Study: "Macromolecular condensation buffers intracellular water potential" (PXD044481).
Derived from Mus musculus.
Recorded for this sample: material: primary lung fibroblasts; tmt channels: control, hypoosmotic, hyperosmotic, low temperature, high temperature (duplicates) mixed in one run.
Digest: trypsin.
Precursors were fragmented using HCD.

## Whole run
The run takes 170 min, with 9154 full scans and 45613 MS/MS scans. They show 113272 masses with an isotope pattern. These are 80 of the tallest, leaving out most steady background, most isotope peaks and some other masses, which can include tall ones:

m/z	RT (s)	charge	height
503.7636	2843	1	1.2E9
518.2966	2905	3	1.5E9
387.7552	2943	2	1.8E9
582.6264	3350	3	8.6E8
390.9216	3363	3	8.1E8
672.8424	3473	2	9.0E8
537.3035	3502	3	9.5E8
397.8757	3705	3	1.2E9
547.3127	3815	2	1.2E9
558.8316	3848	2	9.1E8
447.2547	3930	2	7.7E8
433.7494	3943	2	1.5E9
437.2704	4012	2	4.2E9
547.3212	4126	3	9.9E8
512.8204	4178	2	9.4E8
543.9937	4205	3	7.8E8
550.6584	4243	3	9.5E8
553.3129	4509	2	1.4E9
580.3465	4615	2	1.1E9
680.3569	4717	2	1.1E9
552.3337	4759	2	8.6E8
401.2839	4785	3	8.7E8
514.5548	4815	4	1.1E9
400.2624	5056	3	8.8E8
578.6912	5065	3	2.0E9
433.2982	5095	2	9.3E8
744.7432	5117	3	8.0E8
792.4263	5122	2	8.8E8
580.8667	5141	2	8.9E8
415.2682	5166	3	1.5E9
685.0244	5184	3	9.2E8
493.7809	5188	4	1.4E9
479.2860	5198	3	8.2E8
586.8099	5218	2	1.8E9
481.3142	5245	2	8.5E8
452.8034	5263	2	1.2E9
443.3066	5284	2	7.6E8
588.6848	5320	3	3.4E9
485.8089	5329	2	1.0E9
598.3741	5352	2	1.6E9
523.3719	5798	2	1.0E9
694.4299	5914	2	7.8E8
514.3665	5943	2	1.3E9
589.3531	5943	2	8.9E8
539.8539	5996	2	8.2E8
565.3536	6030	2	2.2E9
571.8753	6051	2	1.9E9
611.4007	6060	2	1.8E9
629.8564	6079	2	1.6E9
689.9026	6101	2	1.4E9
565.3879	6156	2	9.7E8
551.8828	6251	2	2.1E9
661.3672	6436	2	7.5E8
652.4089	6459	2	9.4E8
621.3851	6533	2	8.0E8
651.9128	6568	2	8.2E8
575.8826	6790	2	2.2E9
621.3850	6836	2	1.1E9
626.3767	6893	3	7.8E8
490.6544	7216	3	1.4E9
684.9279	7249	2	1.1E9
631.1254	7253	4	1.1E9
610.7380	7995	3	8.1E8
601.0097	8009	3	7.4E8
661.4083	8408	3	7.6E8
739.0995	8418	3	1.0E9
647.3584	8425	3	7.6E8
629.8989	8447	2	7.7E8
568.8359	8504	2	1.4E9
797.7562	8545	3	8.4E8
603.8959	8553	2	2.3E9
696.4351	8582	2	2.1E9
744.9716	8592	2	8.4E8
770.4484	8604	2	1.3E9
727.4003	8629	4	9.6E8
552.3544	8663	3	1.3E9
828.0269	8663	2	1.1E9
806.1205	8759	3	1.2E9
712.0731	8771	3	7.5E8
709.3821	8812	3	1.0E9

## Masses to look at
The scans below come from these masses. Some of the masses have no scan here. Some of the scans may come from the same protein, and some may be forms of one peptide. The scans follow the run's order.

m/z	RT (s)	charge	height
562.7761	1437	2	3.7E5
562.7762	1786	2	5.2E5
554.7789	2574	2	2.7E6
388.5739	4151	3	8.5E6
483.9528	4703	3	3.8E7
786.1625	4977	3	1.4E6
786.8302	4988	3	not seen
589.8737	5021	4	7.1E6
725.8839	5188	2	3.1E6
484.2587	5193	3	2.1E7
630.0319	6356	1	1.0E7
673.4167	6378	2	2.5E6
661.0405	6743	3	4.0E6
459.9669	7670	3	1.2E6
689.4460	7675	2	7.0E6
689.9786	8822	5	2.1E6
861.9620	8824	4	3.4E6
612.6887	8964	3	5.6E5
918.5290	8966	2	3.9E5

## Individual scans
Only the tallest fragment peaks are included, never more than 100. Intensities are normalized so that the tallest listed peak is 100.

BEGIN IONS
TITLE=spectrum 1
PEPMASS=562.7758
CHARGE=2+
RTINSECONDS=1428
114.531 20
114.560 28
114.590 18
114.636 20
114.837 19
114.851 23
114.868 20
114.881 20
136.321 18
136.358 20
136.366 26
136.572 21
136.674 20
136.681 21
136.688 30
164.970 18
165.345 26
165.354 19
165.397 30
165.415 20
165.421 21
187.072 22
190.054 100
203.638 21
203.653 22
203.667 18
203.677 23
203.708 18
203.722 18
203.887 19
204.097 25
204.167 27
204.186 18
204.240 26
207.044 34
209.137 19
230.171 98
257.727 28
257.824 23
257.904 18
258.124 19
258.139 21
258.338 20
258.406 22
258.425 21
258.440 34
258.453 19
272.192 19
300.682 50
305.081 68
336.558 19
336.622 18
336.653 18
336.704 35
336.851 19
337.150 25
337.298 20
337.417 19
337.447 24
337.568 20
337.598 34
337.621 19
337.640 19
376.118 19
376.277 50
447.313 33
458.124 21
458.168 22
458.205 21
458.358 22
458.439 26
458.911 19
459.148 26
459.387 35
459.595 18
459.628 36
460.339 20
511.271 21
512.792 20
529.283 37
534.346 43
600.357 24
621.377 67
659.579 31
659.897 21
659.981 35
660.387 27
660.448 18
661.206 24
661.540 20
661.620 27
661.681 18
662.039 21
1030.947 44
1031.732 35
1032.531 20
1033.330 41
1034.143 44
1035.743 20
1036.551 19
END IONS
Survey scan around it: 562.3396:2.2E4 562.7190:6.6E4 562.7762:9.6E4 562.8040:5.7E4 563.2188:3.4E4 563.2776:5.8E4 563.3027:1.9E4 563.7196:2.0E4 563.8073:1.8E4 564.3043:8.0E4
Leading candidate: (ac)-M(ox)DAQSSAK(tmt), probability 0.99
Protein: Choline-phosphate cytidylyltransferase A (Pcyt1a, P49586)
Annotated peaks: y1+ (376.28) | y2+ (447.31) | y3+ (534.35) | y4+ (621.38) | b1+ (190.05) | b2+ (305.08) | b3+ (376.12) | intact tag (230.17)

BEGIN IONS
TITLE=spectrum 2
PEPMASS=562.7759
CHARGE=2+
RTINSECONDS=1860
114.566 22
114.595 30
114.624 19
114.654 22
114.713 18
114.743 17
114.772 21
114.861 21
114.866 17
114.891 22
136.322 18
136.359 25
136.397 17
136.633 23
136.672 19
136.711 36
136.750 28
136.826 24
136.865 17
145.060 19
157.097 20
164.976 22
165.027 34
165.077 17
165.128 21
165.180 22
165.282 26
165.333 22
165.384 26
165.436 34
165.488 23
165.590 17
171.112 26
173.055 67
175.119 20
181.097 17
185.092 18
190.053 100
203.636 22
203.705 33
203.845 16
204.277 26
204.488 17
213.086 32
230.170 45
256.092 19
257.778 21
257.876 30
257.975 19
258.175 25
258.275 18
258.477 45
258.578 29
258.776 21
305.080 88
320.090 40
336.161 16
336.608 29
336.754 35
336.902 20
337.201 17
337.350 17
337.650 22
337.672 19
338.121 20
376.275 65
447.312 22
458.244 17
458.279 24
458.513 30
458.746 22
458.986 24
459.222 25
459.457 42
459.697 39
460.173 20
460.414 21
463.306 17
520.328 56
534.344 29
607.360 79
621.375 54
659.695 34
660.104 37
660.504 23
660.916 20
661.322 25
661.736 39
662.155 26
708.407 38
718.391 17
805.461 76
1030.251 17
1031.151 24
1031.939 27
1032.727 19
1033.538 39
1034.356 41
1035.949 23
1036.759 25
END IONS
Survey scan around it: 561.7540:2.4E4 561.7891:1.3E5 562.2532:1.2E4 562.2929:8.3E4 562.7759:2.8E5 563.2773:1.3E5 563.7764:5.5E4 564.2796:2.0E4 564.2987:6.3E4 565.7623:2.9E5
Same precursor as scan 1, but 7 min later. Shared peaks include scan 1's b1+, b2+, y1+, y2+, y3+ and y4+.
Leading candidate: (ac)-M(ox)DAQSSAK(tmt), probability 0.90
Protein: Choline-phosphate cytidylyltransferase A (Pcyt1a, P49586)
Annotated peaks: y1+ (376.28) | y2+ (447.31) | y3+ (534.34) | y4+ (621.38) | b1+ (190.05) | b2+ (305.08) | intact tag (230.17)

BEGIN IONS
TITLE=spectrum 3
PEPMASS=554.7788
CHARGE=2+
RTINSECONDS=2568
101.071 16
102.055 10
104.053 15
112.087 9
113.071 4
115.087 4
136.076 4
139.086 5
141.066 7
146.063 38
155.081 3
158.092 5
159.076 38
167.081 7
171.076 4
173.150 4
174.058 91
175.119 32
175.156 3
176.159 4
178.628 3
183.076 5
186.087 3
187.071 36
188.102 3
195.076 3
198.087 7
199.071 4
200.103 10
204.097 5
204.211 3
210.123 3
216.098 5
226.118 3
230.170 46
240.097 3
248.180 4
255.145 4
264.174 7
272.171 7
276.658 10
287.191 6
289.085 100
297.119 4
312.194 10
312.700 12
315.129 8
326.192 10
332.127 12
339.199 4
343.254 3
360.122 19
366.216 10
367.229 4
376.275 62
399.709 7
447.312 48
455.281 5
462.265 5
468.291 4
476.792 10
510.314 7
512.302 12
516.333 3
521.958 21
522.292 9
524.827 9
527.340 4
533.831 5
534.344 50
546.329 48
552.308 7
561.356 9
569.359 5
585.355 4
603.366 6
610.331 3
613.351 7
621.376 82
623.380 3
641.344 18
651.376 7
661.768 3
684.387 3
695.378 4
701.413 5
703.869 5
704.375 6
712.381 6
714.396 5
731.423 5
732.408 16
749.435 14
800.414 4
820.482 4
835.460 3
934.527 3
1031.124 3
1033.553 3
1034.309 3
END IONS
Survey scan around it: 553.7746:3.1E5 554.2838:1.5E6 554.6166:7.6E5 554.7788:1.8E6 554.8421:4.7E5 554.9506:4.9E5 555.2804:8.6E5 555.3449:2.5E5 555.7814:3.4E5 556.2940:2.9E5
Compared with scan 1, this peptide measures about 15.99 Da lighter. Recurring here: scan 1's y1+, y2+, y3+ and y4+. Shifted by that mass: scan 1's b1+ to 174.06, b2+ to 289.09, b3+ to 360.12.
Leading candidate: (ac)-MDAQSSAK(tmt), probability 0.99
Protein: Choline-phosphate cytidylyltransferase A (Pcyt1a, P49586)
Annotated peaks: y1+ (376.28) | y2+ (447.31) | y3+ (534.34) | y4+ (621.38) | y5+ (749.44) | b1+ (174.06) | b2+ (289.09) | b3+ (360.12) | y3-H2O+ (516.33) | y4-H2O+ (603.37) | y5-H2O+ (731.42) | y5-NH3+ (732.41) | y5-H2O++ (366.22) | a1+ (146.06) | a3+ (332.13) | int SA-H2O (141.07) | int SA (159.08) | int DA (187.07) | int QS-CO (188.10) | int QS-H2O (198.09) | int AQ (200.10) | int QS (216.10) | int DAQ (315.13) | immonium Q (101.07) | immonium M (104.05) | intact tag (230.17)

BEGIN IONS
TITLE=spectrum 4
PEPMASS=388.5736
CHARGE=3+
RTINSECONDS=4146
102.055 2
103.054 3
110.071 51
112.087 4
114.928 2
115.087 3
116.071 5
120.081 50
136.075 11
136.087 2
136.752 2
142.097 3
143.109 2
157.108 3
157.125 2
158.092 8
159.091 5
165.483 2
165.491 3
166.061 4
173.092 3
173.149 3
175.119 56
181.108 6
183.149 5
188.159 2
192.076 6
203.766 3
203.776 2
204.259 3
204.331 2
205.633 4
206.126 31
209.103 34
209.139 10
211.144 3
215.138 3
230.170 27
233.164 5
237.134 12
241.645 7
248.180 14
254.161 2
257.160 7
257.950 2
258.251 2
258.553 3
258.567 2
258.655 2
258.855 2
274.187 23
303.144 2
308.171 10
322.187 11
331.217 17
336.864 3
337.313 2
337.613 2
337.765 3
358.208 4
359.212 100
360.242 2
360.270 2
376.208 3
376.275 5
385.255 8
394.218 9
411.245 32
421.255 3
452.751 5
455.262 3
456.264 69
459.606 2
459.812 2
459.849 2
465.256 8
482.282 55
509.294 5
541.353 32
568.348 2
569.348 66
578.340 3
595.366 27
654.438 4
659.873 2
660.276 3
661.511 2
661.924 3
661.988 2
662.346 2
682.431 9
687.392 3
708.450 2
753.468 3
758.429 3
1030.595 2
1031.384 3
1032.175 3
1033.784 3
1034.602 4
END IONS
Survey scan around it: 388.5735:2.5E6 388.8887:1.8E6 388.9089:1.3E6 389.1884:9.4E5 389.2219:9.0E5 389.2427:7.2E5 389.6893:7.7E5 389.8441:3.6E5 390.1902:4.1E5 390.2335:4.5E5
Leading candidate: (tmt)-EPLLAHVR, probability 0.99
Protein: Symplekin (Sympk, Q80X82)
Annotated peaks: y1+ (175.12) | y2+ (274.19) | y3+ (411.25) | y3++ (206.13) | y4+ (482.28) | y4++ (241.65) | y5+ (595.37) | y6+ (708.45) | b1+ (359.21) | b2+ (456.26) | b3+ (569.35) | b4+ (682.43) | b5+ (753.47) | y1-H2O+ (157.11) | y1-NH3+ (158.09) | y2-NH3+ (257.16) | y3-NH3+ (394.22) | y4-NH3+ (465.26) | y5-NH3+ (578.34) | a1+ (331.22) | a3+ (541.35) | a4+ (654.44) | int AH-CO (181.11) | int PL-CO (183.15) | int AH (209.10) | int HV-CO (209.14) | int PL (211.14) | int HV (237.13) | int AHV (308.17) | int LAH (322.19) | int LAHV (421.26) | immonium E (102.06) | immonium H (110.07) | immonium R-NH3 (112.09) | intact tag (230.17)

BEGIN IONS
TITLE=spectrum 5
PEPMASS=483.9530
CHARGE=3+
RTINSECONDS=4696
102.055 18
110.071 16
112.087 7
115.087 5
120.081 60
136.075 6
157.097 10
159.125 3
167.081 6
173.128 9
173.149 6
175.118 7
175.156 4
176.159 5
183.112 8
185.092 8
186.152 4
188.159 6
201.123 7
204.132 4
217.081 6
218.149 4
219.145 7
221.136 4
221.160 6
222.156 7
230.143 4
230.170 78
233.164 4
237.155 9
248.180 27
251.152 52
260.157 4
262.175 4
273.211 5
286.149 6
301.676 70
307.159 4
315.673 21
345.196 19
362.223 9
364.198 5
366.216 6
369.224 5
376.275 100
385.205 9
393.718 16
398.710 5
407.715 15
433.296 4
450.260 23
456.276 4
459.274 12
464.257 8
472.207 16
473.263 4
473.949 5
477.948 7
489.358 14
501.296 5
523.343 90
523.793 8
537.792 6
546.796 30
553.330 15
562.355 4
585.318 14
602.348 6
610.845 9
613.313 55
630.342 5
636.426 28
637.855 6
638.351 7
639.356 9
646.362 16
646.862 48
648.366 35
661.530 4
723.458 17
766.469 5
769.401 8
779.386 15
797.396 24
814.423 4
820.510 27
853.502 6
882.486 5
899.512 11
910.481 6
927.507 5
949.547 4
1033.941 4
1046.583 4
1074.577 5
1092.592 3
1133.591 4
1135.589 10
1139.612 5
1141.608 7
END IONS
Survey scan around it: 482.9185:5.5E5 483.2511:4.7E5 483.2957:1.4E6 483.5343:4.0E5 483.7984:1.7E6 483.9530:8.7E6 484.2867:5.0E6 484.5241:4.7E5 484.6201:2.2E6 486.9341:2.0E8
Leading candidate: (tmt)-DREPSLFK(tmt), probability 0.99
Protein: Multidrug resistance-associated protein 1 (Abcc1, O35379)
Annotated peaks: y1+ (376.28) | y2+ (523.34) | y2++ (262.18) | y3+ (636.43) | y4+ (723.46) | y5+ (820.51) | y6+ (949.55) | y7++ (553.33) | y7+++ (369.22) | b1+ (345.20) | b2+ (501.30) | b2++ (251.15) | b3+ (630.34) | b3++ (315.67) | b4++ (364.20) | b5+ (814.42) | b5++ (407.72) | b6+ (927.51) | b6++ (464.26) | b7+ (1074.58) | b7++ (537.79) | b3-NH3+ (613.31) | b3-NH3++ (307.16) | b5-NH3+ (797.40) | b5-H2O++ (398.71) | b6-NH3+ (910.48) | a3+ (602.35) | a6+ (899.51) | a7+ (1046.58) | parent-H2O+++ (477.95) | int PS-CO (157.10) | int PS-H2O (167.08) | int SL-CO (173.13) | int SL-H2O (183.11) | int PS (185.09) | int SL (201.12) | int RE (286.15) | immonium E (102.06) | immonium R-NH3 (112.09) | immonium F (120.08) | intact tag (230.17)

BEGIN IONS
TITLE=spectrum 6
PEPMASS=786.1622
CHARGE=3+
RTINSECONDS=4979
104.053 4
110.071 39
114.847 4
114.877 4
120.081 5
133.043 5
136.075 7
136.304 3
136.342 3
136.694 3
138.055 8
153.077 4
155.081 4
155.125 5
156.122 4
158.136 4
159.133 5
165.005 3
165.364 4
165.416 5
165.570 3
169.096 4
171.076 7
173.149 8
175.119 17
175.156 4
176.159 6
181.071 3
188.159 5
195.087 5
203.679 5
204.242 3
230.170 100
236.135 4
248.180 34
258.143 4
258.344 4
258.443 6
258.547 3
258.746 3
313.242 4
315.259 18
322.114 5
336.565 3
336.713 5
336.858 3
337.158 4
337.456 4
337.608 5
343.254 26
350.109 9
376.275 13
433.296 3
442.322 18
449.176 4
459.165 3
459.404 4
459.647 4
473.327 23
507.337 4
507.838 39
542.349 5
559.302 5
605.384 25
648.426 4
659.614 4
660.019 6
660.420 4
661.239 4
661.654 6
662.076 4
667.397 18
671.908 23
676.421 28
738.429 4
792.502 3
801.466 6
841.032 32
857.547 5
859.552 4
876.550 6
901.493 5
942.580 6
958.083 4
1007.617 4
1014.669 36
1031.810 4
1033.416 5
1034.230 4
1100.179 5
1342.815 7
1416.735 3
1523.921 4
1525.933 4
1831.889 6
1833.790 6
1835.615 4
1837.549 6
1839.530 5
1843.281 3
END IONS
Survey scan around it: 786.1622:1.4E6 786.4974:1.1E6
Leading candidate: (tmt)-IVYAPPK(tmt)DPSK(tmt)PK(tmt), probability 0.99
Protein: Multidrug resistance-associated protein 1 (Abcc1, O35379)
Annotated peaks: y1+ (376.28) | y2+ (473.33) | y5+ (1014.67) | y5++ (507.84) | y8++ (792.50) | y9++ (841.03) | y10++ (876.55) | y11++ (958.08) | y12++ (1007.62) | b1+ (343.25) | b2+ (442.32) | b3+ (605.38) | b4+ (676.42) | b8+ (1342.82) | b8++ (671.91) | b11++ (942.58) | a1+ (315.26) | a4+ (648.43) | int PSK(tmt) (542.35) | int PPK(tmt)D (667.40) | immonium Y (136.08) | intact tag (230.17)

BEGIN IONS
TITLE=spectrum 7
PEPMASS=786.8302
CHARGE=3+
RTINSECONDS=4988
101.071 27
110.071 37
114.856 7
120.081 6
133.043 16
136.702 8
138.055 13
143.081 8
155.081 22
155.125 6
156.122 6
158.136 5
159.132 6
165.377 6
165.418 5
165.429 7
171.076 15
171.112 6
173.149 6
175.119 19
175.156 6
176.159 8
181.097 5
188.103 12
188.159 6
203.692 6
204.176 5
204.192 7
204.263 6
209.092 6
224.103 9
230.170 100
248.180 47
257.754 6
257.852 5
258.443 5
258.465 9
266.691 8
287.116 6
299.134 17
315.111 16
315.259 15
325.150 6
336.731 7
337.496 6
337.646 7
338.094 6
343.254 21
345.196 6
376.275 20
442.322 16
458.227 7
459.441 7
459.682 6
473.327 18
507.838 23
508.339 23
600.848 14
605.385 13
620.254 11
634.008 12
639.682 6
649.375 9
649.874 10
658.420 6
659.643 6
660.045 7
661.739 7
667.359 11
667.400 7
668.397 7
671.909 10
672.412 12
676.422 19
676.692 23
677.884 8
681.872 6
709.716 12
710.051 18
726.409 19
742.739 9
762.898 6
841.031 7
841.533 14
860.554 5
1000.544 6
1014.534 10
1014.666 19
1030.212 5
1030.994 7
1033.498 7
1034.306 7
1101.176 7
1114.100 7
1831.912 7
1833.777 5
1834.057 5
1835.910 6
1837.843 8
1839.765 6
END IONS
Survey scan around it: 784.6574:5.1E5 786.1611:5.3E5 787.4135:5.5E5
Leading candidate: (tmt)-IVYAPPK(tmt)DPSK(tmt)PK(tmt) isolated at M+2, probability 0.99
Protein: Multidrug resistance-associated protein 1 (Abcc1, O35379)
Annotated peaks: y1+ (376.28) | y2+ (473.33) | y5+ (1014.67) | y5++ (507.84) | y9++ (841.03) | b1+ (343.25) | b2+ (442.32) | b3+ (605.39) | b4+ (676.42) | b8++ (671.91) | a1+ (315.26) | intact tag (230.17) | y5++ M+1 (508.34) | b8++ M+1 (672.41) | y9++ M+1 (841.53)

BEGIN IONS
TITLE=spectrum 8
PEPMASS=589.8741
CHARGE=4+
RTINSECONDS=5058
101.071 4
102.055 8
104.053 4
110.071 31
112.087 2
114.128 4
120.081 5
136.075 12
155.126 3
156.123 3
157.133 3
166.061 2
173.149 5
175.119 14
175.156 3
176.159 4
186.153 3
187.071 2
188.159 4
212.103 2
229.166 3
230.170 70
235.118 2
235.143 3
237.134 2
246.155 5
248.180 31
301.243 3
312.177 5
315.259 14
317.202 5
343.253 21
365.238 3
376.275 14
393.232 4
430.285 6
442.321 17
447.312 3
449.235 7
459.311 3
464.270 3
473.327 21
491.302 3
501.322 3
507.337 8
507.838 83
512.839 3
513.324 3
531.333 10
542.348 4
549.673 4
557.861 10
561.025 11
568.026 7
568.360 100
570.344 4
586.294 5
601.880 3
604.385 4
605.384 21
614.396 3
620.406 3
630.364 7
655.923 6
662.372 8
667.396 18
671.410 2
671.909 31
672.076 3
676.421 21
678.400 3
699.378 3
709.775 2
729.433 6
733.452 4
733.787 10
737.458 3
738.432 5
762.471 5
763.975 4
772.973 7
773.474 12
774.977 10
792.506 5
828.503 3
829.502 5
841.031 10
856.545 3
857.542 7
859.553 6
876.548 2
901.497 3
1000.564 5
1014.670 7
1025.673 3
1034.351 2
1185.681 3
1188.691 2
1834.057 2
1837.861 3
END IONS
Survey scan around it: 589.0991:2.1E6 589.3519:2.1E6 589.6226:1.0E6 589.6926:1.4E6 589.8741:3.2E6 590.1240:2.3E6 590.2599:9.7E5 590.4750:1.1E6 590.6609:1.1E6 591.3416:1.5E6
Same neutral mass as scan 6, at another charge. Recurring here: scan 6's b8++, y1+, y2+, y5+, y5++, y8++, y9++ and y10++.
Leading candidate: (tmt)-IVYAPPK(tmt)DPSK(tmt)PK(tmt), probability 0.99
Protein: Multidrug resistance-associated protein 1 (Abcc1, O35379)
Annotated peaks: y1+ (376.28) | y2+ (473.33) | y4++ (459.31) | y5+ (1014.67) | y5++ (507.84) | y8++ (792.51) | y9++ (841.03) | y9+++ (561.03) | y10++ (876.55) | y12+++ (672.08) | b1+ (343.25) | b2+ (442.32) | b3+ (605.38) | b4+ (676.42) | b5+ (773.47) | b7++ (614.40) | b8++ (671.91) | a1+ (315.26) | int PSK(tmt) (542.35) | int PK(tmt)D (570.34) | int PPK(tmt)D (667.40) | immonium Y (136.08) | intact tag (230.17)

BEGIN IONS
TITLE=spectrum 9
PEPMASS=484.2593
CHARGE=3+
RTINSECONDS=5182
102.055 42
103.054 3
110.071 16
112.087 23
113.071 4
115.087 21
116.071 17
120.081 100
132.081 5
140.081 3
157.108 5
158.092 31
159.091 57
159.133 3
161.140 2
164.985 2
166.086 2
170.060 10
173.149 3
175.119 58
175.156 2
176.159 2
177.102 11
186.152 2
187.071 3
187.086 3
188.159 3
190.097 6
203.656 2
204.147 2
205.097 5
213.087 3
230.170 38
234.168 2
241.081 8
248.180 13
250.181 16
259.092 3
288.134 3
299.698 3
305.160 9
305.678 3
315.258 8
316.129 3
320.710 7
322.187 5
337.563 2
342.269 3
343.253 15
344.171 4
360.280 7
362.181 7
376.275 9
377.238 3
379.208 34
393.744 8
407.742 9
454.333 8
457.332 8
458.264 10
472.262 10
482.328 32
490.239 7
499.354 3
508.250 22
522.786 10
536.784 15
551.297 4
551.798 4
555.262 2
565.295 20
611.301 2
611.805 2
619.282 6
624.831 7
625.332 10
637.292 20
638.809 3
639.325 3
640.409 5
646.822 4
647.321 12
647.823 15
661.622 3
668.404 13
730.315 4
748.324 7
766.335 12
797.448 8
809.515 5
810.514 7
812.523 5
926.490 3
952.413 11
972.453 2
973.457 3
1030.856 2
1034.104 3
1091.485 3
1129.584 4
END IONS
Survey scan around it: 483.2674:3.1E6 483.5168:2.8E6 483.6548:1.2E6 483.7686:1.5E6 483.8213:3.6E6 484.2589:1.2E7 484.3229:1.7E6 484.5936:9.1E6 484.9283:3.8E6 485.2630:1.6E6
Leading candidate: (tmt)-LRWEEEGFR, probability 0.99
Protein: UDP-N-acetylhexosamine pyrophosphorylase-like protein 1 (Uap1l1, Q3TW96)
Annotated peaks: y1+ (175.12) | y2+ (322.19) | y3+ (379.21) | y4+ (508.25) | y5+ (637.29) | y6+ (766.34) | y7+ (952.41) | b1+ (343.25) | b2+ (499.35) | b2++ (250.18) | b4++ (407.74) | b5++ (472.26) | b6++ (536.78) | b7+ (1129.58) | b7++ (565.30) | y1-H2O+ (157.11) | y1-NH3+ (158.09) | y2-NH3+ (305.16) | y3-NH3+ (362.18) | y4-H2O+ (490.24) | y5-H2O+ (619.28) | y6-H2O+ (748.32) | y8-NH3+ (1091.49) | b2-NH3+ (482.33) | b3-NH3+ (668.40) | b4-NH3+ (797.45) | b5-NH3+ (926.49) | a1+ (315.26) | int GF-CO (177.10) | int EG (187.07) | int GF (205.10) | int EE-H2O (241.08) | int EE (259.09) | int WE-CO (288.13) | int WE (316.13) | immonium E (102.06) | immonium R-NH3 (112.09) | immonium F (120.08) | immonium W (159.09) | intact tag (230.17)

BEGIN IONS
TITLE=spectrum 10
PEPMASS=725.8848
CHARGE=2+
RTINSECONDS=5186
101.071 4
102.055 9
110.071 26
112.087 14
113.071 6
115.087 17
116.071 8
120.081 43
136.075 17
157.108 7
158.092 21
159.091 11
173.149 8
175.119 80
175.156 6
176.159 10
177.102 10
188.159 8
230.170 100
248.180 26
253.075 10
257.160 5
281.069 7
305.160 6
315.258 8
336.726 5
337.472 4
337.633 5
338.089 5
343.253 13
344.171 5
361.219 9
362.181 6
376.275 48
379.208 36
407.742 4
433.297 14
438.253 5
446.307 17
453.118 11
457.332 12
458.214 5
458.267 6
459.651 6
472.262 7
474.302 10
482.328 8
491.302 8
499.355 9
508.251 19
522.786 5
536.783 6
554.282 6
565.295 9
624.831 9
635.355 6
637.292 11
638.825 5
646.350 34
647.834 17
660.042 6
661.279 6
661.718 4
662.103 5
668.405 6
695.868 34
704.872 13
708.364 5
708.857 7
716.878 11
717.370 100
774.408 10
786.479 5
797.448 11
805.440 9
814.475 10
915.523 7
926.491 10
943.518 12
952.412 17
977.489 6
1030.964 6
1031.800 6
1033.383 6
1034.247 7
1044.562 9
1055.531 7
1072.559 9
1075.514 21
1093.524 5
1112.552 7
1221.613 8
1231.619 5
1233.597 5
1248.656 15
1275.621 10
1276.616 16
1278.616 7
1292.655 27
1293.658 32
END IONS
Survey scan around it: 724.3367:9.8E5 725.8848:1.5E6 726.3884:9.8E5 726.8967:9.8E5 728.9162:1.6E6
The same neutral mass as scan 9, in a different charge state and at about the same time. Recurring here: scan 9's b5++, b6++, b7++, y1+, y3+, y4+, y5+ and y7+.
Leading candidate: (tmt)-LRWEEEGFR, probability 0.99
Protein: UDP-N-acetylhexosamine pyrophosphorylase-like protein 1 (Uap1l1, Q3TW96)
Annotated peaks: y1+ (175.12) | y3+ (379.21) | y4+ (508.25) | y5+ (637.29) | y7+ (952.41) | b1+ (343.25) | b2+ (499.36) | b4+ (814.48) | b4++ (407.74) | b5+ (943.52) | b5++ (472.26) | b6+ (1072.56) | b6++ (536.78) | b7++ (565.30) | b8++ (638.83) | y1-H2O+ (157.11) | y1-NH3+ (158.09) | y2-NH3+ (305.16) | y3-NH3+ (362.18) | b2-NH3+ (482.33) | b3-NH3+ (668.41) | b4-NH3+ (797.45) | b5-NH3+ (926.49) | b6-NH3+ (1055.53) | b7-NH3+ (1112.55) | a1+ (315.26) | a4+ (786.48) | a5+ (915.52) | a6+ (1044.56) | parent-H2O++ (716.88) | parent-NH3++ (717.37) | immonium E (102.06) | immonium R-NH3 (112.09) | immonium F (120.08) | immonium W (159.09) | intact tag (230.17)

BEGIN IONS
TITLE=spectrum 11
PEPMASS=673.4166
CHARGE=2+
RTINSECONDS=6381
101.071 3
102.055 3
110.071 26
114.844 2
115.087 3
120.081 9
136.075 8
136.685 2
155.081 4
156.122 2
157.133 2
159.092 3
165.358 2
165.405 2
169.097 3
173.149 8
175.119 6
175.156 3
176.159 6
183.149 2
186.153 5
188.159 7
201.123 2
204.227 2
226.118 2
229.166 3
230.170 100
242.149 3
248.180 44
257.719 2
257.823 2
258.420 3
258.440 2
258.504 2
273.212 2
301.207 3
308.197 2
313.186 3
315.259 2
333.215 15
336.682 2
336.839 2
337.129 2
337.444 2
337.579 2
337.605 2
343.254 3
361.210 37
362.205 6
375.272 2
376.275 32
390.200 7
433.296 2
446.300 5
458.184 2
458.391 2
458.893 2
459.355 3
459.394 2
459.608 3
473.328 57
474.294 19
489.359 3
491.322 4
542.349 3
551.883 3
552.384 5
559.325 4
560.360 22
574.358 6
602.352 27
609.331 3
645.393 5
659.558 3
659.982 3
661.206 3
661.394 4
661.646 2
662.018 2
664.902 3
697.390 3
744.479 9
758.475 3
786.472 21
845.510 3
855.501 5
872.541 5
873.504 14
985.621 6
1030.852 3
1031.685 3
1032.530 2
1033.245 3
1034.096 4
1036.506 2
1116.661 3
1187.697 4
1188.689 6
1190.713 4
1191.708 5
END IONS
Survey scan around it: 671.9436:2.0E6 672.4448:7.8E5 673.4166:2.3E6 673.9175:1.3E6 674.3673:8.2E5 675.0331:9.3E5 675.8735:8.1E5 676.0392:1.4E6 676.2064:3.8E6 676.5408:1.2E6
Leading candidate: (tmt)-MLQAISPK(tmt), probability 0.80; alternatively (tmt)-MLQALSPK(tmt), probability 0.20
The I/L forms fit the peaks equally well.
Protein: Choline-phosphate cytidylyltransferase A (Pcyt1a, P49586) (or a close relative)
Annotated peaks (top candidate): y1+ (376.28) | y2+ (473.33) | y3+ (560.36) | y5+ (744.48) | y6+ (872.54) | y7+ (985.62) | b1+ (361.21) | b2+ (474.29) | b3+ (602.35) | b5+ (786.47) | b6+ (873.50) | y3-H2O+ (542.35) | b6-H2O+ (855.50) | a1+ (333.22) | a2+ (446.30) | a3+ (574.36) | a5+ (758.48) | a6+ (845.51) | parent-NH3++ (664.90) | int LQA (313.19) | immonium Q (101.07) | intact tag (230.17)

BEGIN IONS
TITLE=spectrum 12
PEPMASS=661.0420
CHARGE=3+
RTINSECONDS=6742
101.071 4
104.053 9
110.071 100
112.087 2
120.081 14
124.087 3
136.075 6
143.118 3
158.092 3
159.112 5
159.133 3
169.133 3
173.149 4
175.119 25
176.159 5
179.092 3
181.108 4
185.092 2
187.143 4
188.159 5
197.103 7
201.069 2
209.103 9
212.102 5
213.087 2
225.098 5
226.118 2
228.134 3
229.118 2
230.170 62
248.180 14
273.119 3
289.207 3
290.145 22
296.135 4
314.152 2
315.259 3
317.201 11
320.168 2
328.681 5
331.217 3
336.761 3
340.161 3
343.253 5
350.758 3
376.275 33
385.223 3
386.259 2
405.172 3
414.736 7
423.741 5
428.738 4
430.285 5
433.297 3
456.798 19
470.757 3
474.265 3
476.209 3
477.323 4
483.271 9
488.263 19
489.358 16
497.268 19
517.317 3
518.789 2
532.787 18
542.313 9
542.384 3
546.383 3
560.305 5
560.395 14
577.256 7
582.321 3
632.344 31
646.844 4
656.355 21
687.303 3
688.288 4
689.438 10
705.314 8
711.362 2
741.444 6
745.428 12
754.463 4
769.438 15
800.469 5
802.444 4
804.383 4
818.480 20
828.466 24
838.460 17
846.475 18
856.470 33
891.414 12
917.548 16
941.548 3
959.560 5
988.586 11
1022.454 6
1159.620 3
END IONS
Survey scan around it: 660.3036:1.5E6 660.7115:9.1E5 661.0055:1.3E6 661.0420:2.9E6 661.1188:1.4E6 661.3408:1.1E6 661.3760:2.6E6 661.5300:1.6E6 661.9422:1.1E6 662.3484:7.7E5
Leading candidate: (tmt)-SPQNLSHAVEEALK(tmt), probability 0.99
Protein: Symplekin (Sympk, Q80X82)
Annotated peaks: y1+ (376.28) | y2+ (489.36) | y3+ (560.40) | y4+ (689.44) | y5+ (818.48) | y6+ (917.55) | y7+ (988.59) | b1+ (317.20) | b3+ (542.31) | b4+ (656.36) | b5+ (769.44) | b6+ (856.47) | b7++ (497.27) | b8++ (532.79) | b9++ (582.32) | b10++ (646.84) | b11++ (711.36) | y3-H2O+ (542.38) | y5-H2O+ (800.47) | b6-H2O+ (838.46) | b7-H2O++ (488.26) | a1+ (289.21) | a2+ (386.26) | a5+ (741.44) | int HA-CO (181.11) | int SH-CO (197.10) | int HA (209.10) | int SH (225.10) | int PQ (226.12) | int NL (228.13) | int VE (229.12) | int SHA (296.14) | int PQN (340.16) | immonium Q (101.07) | immonium H (110.07) | intact tag (230.17)

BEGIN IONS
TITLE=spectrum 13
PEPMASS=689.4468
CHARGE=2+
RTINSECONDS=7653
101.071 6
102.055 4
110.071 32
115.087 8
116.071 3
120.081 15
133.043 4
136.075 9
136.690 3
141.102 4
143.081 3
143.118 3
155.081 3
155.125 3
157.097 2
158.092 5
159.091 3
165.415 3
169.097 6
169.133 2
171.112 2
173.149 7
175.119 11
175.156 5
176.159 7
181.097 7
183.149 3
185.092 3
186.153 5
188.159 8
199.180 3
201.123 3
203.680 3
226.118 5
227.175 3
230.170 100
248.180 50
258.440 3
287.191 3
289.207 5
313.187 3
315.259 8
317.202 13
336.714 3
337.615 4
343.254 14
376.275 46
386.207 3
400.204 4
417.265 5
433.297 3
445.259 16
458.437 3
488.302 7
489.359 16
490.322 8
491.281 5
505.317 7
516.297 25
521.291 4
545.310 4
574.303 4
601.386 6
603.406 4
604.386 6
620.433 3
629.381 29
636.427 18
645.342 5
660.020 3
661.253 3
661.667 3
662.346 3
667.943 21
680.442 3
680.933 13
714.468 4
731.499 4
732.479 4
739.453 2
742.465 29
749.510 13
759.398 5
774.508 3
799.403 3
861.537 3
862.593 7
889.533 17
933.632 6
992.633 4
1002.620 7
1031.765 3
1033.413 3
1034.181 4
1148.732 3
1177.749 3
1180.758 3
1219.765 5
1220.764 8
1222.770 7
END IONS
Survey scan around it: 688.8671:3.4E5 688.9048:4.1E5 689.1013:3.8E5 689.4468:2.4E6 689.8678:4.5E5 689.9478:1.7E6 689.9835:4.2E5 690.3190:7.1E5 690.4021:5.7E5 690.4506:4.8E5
Leading candidate: (tmt)-SQALLFIK(tmt), probability 0.99
Protein: Symplekin (Sympk, Q80X82)
Annotated peaks: y1+ (376.28) | y2+ (489.36) | y3+ (636.43) | y4+ (749.51) | y5+ (862.59) | y6+ (933.63) | b1+ (317.20) | b2+ (445.26) | b3+ (516.30) | b4+ (629.38) | b5+ (742.47) | b6+ (889.53) | b7+ (1002.62) | y4-H2O+ (731.50) | y4-NH3+ (732.48) | a1+ (289.21) | a2+ (417.27) | a3+ (488.30) | a4+ (601.39) | a5+ (714.47) | a6+ (861.54) | parent-H2O++ (680.44) | parent-NH3++ (680.93) | int QAL (313.19) | immonium Q (101.07) | immonium F (120.08) | intact tag (230.17)

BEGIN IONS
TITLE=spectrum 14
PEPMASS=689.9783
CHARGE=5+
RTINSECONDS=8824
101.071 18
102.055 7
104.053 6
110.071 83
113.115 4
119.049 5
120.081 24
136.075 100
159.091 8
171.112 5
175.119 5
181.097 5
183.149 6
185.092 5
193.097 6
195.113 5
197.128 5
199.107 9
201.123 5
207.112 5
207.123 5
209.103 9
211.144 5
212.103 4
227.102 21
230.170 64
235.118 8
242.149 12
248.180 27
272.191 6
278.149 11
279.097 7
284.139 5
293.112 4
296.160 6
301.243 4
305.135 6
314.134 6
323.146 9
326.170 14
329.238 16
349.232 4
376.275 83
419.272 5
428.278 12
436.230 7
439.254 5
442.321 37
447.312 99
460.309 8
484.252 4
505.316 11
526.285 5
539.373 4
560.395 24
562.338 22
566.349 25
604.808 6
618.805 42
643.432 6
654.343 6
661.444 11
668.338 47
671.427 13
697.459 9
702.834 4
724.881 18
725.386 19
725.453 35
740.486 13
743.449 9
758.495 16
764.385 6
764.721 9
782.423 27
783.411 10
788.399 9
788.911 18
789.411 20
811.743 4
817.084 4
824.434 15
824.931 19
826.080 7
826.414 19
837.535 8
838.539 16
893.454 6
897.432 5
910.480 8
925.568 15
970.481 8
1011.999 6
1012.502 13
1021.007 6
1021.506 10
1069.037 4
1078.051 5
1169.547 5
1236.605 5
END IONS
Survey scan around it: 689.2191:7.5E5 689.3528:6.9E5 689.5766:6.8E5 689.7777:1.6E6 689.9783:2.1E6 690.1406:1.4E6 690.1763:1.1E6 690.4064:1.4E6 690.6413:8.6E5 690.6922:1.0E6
Leading candidate: (tmt)-QRPMFMSEVIQAYETLHANLPPTLAK(tmt) isolated at M+2, probability 0.98
Protein: Symplekin (Sympk, Q80X82)
Annotated peaks: y1+ (376.28) | y2+ (447.31) | y3+ (560.40) | y4+ (661.44) | y5+ (758.50) | y6++ (428.28) | b8+ (1236.61) | b8++ (618.81) | b9++ (668.34) | b10++ (724.88) | b11++ (788.91) | b12++ (824.43) | b14++ (970.48) | b15++ (1021.01) | b17+++ (764.39) | b19+++ (826.08) | y3-NH3++ (272.19) | y4-H2O+ (643.43) | y5-H2O+ (740.49) | y6-H2O+ (837.54) | y6-H2O++ (419.27) | b15-H2O++ (1012.00) | b16-NH3++ (1069.04) | int PT-CO (171.11) | int PT-H2O (181.10) | int LP-CO (183.15) | int PP (195.11) | int PT (199.11) | int HA (209.10) | int LP (211.14) | int IQ (242.15) | int PPT-H2O (278.15) | int YE (293.11) | int PPT (296.16) | int HAN (323.15) | int LHAN (436.23) | immonium Q (101.07) | immonium E (102.06) | immonium M (104.05) | immonium H (110.07) | immonium F (120.08) | immonium Y (136.08) | intact tag (230.17) | b10++ M+1 (725.39) | b17+++ M+1 (764.72) | b11++ M+1 (789.41) | b12++ M+1 (824.93) | b19+++ M+1 (826.41) | y6-H2O+ M+1 (838.54) | b15-H2O++ M+1 (1012.50) | b15++ M+1 (1021.51)

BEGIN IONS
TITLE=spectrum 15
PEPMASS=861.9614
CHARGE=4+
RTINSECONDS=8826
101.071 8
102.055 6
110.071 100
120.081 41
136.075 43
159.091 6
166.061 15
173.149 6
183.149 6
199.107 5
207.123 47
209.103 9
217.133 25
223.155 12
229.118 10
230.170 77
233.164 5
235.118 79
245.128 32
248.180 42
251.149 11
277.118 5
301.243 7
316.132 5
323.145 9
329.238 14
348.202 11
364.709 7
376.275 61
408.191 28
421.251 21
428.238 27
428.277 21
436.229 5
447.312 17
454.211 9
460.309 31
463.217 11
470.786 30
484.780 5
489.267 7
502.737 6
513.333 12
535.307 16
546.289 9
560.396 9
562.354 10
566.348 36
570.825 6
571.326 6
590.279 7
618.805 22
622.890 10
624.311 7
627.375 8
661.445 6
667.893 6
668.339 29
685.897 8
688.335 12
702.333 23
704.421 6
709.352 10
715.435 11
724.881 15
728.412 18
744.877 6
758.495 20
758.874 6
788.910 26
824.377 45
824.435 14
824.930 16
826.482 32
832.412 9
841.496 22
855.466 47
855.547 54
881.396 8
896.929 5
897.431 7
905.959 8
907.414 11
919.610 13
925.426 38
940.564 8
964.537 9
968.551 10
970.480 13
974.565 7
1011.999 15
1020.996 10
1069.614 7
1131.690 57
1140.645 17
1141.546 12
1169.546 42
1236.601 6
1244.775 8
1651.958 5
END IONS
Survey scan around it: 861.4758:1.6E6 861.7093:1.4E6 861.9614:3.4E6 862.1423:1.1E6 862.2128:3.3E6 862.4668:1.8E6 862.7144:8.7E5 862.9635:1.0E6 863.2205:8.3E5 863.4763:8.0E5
Leading candidate: (tmt)-QRPMFMSEVIQAYETLHAN(deam)LPPTLAK(tmt), probability 0.75; alternatively (tmt)-QRPMFMSEVIQAYETLHANLPPTLAK(tmt) isolated at M+1, probability 0.15
The 1 Da shift has two readings: isotope or deamidation.
Protein: Symplekin (Sympk, Q80X82)
Annotated peaks (top candidate): y1+ (376.28) | y2+ (447.31) | y3+ (560.40) | y4+ (661.45) | y5+ (758.50) | y6+ (855.55) | y6++ (428.28) | b8+ (1236.60) | b8++ (618.81) | b9++ (668.34) | b10++ (724.88) | b11++ (788.91) | b12++ (824.44) | b13++ (905.96) | b14++ (970.48) | b15++ (1021.00) | b15-H2O++ (1012.00) | immonium Q (101.07) | immonium E (102.06) | immonium H (110.07) | immonium F (120.08) | immonium Y (136.08) | intact tag (230.17) | b12++ M+1 (824.93)

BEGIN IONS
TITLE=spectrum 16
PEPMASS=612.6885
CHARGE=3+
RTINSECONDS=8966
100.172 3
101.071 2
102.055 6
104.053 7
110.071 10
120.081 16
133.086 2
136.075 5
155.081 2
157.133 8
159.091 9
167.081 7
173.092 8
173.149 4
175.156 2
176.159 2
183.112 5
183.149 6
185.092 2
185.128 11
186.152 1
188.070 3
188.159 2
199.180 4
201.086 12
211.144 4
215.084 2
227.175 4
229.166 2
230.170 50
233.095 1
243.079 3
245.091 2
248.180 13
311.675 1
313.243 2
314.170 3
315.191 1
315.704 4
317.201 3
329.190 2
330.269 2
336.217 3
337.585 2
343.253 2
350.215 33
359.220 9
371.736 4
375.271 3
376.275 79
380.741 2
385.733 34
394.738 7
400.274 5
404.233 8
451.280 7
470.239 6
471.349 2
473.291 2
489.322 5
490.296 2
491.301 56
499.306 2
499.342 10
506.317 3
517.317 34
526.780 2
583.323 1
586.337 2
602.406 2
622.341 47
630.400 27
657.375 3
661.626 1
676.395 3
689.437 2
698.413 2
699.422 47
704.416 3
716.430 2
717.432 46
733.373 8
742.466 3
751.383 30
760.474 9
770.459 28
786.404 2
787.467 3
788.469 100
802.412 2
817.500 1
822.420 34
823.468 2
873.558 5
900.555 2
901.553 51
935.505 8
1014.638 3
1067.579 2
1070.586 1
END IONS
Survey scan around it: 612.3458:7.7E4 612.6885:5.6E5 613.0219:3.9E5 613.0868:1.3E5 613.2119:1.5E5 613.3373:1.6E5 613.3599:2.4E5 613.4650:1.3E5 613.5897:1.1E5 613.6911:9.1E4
Leading candidate: (tmt)-SSLLSALLAEMDK(tmt), probability 0.99
Protein: Multidrug resistance-associated protein 1 (Abcc1, O35379)
Annotated peaks: y1+ (376.28) | y2+ (491.30) | y3+ (622.34) | y3++ (311.68) | y4+ (751.38) | y5+ (822.42) | y6+ (935.51) | b1+ (317.20) | b2+ (404.23) | b3+ (517.32) | b4+ (630.40) | b5+ (717.43) | b6+ (788.47) | b7+ (901.55) | b8+ (1014.64) | y2-H2O+ (473.29) | y4-H2O+ (733.37) | b3-H2O+ (499.31) | b5-H2O+ (699.42) | b6-H2O+ (770.46) | a3+ (489.32) | a4+ (602.41) | a5+ (689.44) | a6+ (760.47) | a7+ (873.56) | int AL-CO (157.13) | int AE-CO (173.09) | int AL (185.13) | int LL-CO (199.18) | int AE (201.09) | int LL (227.18) | int LAE (314.17) | immonium E (102.06) | immonium M (104.05) | intact tag (230.17)

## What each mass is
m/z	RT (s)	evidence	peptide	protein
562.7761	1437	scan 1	(ac)-M(ox)DAQSSAK(tmt)	Pcyt1a
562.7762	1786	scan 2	(ac)-M(ox)DAQSSAK(tmt)	Pcyt1a
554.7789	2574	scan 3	(ac)-MDAQSSAK(tmt)	Pcyt1a
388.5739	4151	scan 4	(tmt)-EPLLAHVR	Sympk
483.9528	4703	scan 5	(tmt)-DREPSLFK(tmt)	Abcc1
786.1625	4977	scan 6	(tmt)-IVYAPPK(tmt)DPSK(tmt)PK(tmt)	Abcc1
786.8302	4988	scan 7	(tmt)-IVYAPPK(tmt)DPSK(tmt)PK(tmt) isolated at M+2	Abcc1
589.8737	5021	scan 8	(tmt)-IVYAPPK(tmt)DPSK(tmt)PK(tmt)	Abcc1
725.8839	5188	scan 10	(tmt)-LRWEEEGFR	Uap1l1
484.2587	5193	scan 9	(tmt)-LRWEEEGFR	Uap1l1
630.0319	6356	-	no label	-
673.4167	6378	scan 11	(tmt)-MLQAISPK(tmt) (I or L uncertain)	Pcyt1a (or a close relative)
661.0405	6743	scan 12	(tmt)-SPQNLSHAVEEALK(tmt)	Sympk
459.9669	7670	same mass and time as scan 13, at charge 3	(tmt)-SQALLFIK(tmt)	Sympk
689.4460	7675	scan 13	(tmt)-SQALLFIK(tmt)	Sympk
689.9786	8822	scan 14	(tmt)-QRPMFMSEVIQAYETLHANLPPTLAK(tmt) isolated at M+2	Sympk
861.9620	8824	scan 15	(tmt)-QRPMFMSEVIQAYETLHAN(deam)LPPTLAK(tmt) (uncertain)	Sympk
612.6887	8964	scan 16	(tmt)-SSLLSALLAEMDK(tmt)	Abcc1
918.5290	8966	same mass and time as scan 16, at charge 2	(tmt)-SSLLSALLAEMDK(tmt)	Abcc1

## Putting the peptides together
- Scans 1, 2, 3 and 11: 2 peptides of Choline-phosphate cytidylyltransferase A (Pcyt1a, P49586). These scans cover residues 1-8 and 310-317 of its 367 residues. 1 of the peptides could also come from a close relative.
- Scans 4, 12, 13, 14 and 15: 4 peptides of Symplekin (Sympk, Q80X82). These scans cover residues 266-291, 730-737, 1073-1080 and 1260-1273 of its 1288 residues.
- Scans 5, 6, 7, 8 and 16: 3 peptides of Multidrug resistance-associated protein 1 (Abcc1, O35379). These scans cover residues 275-287, 309-316 and 685-697 of its 1528 residues.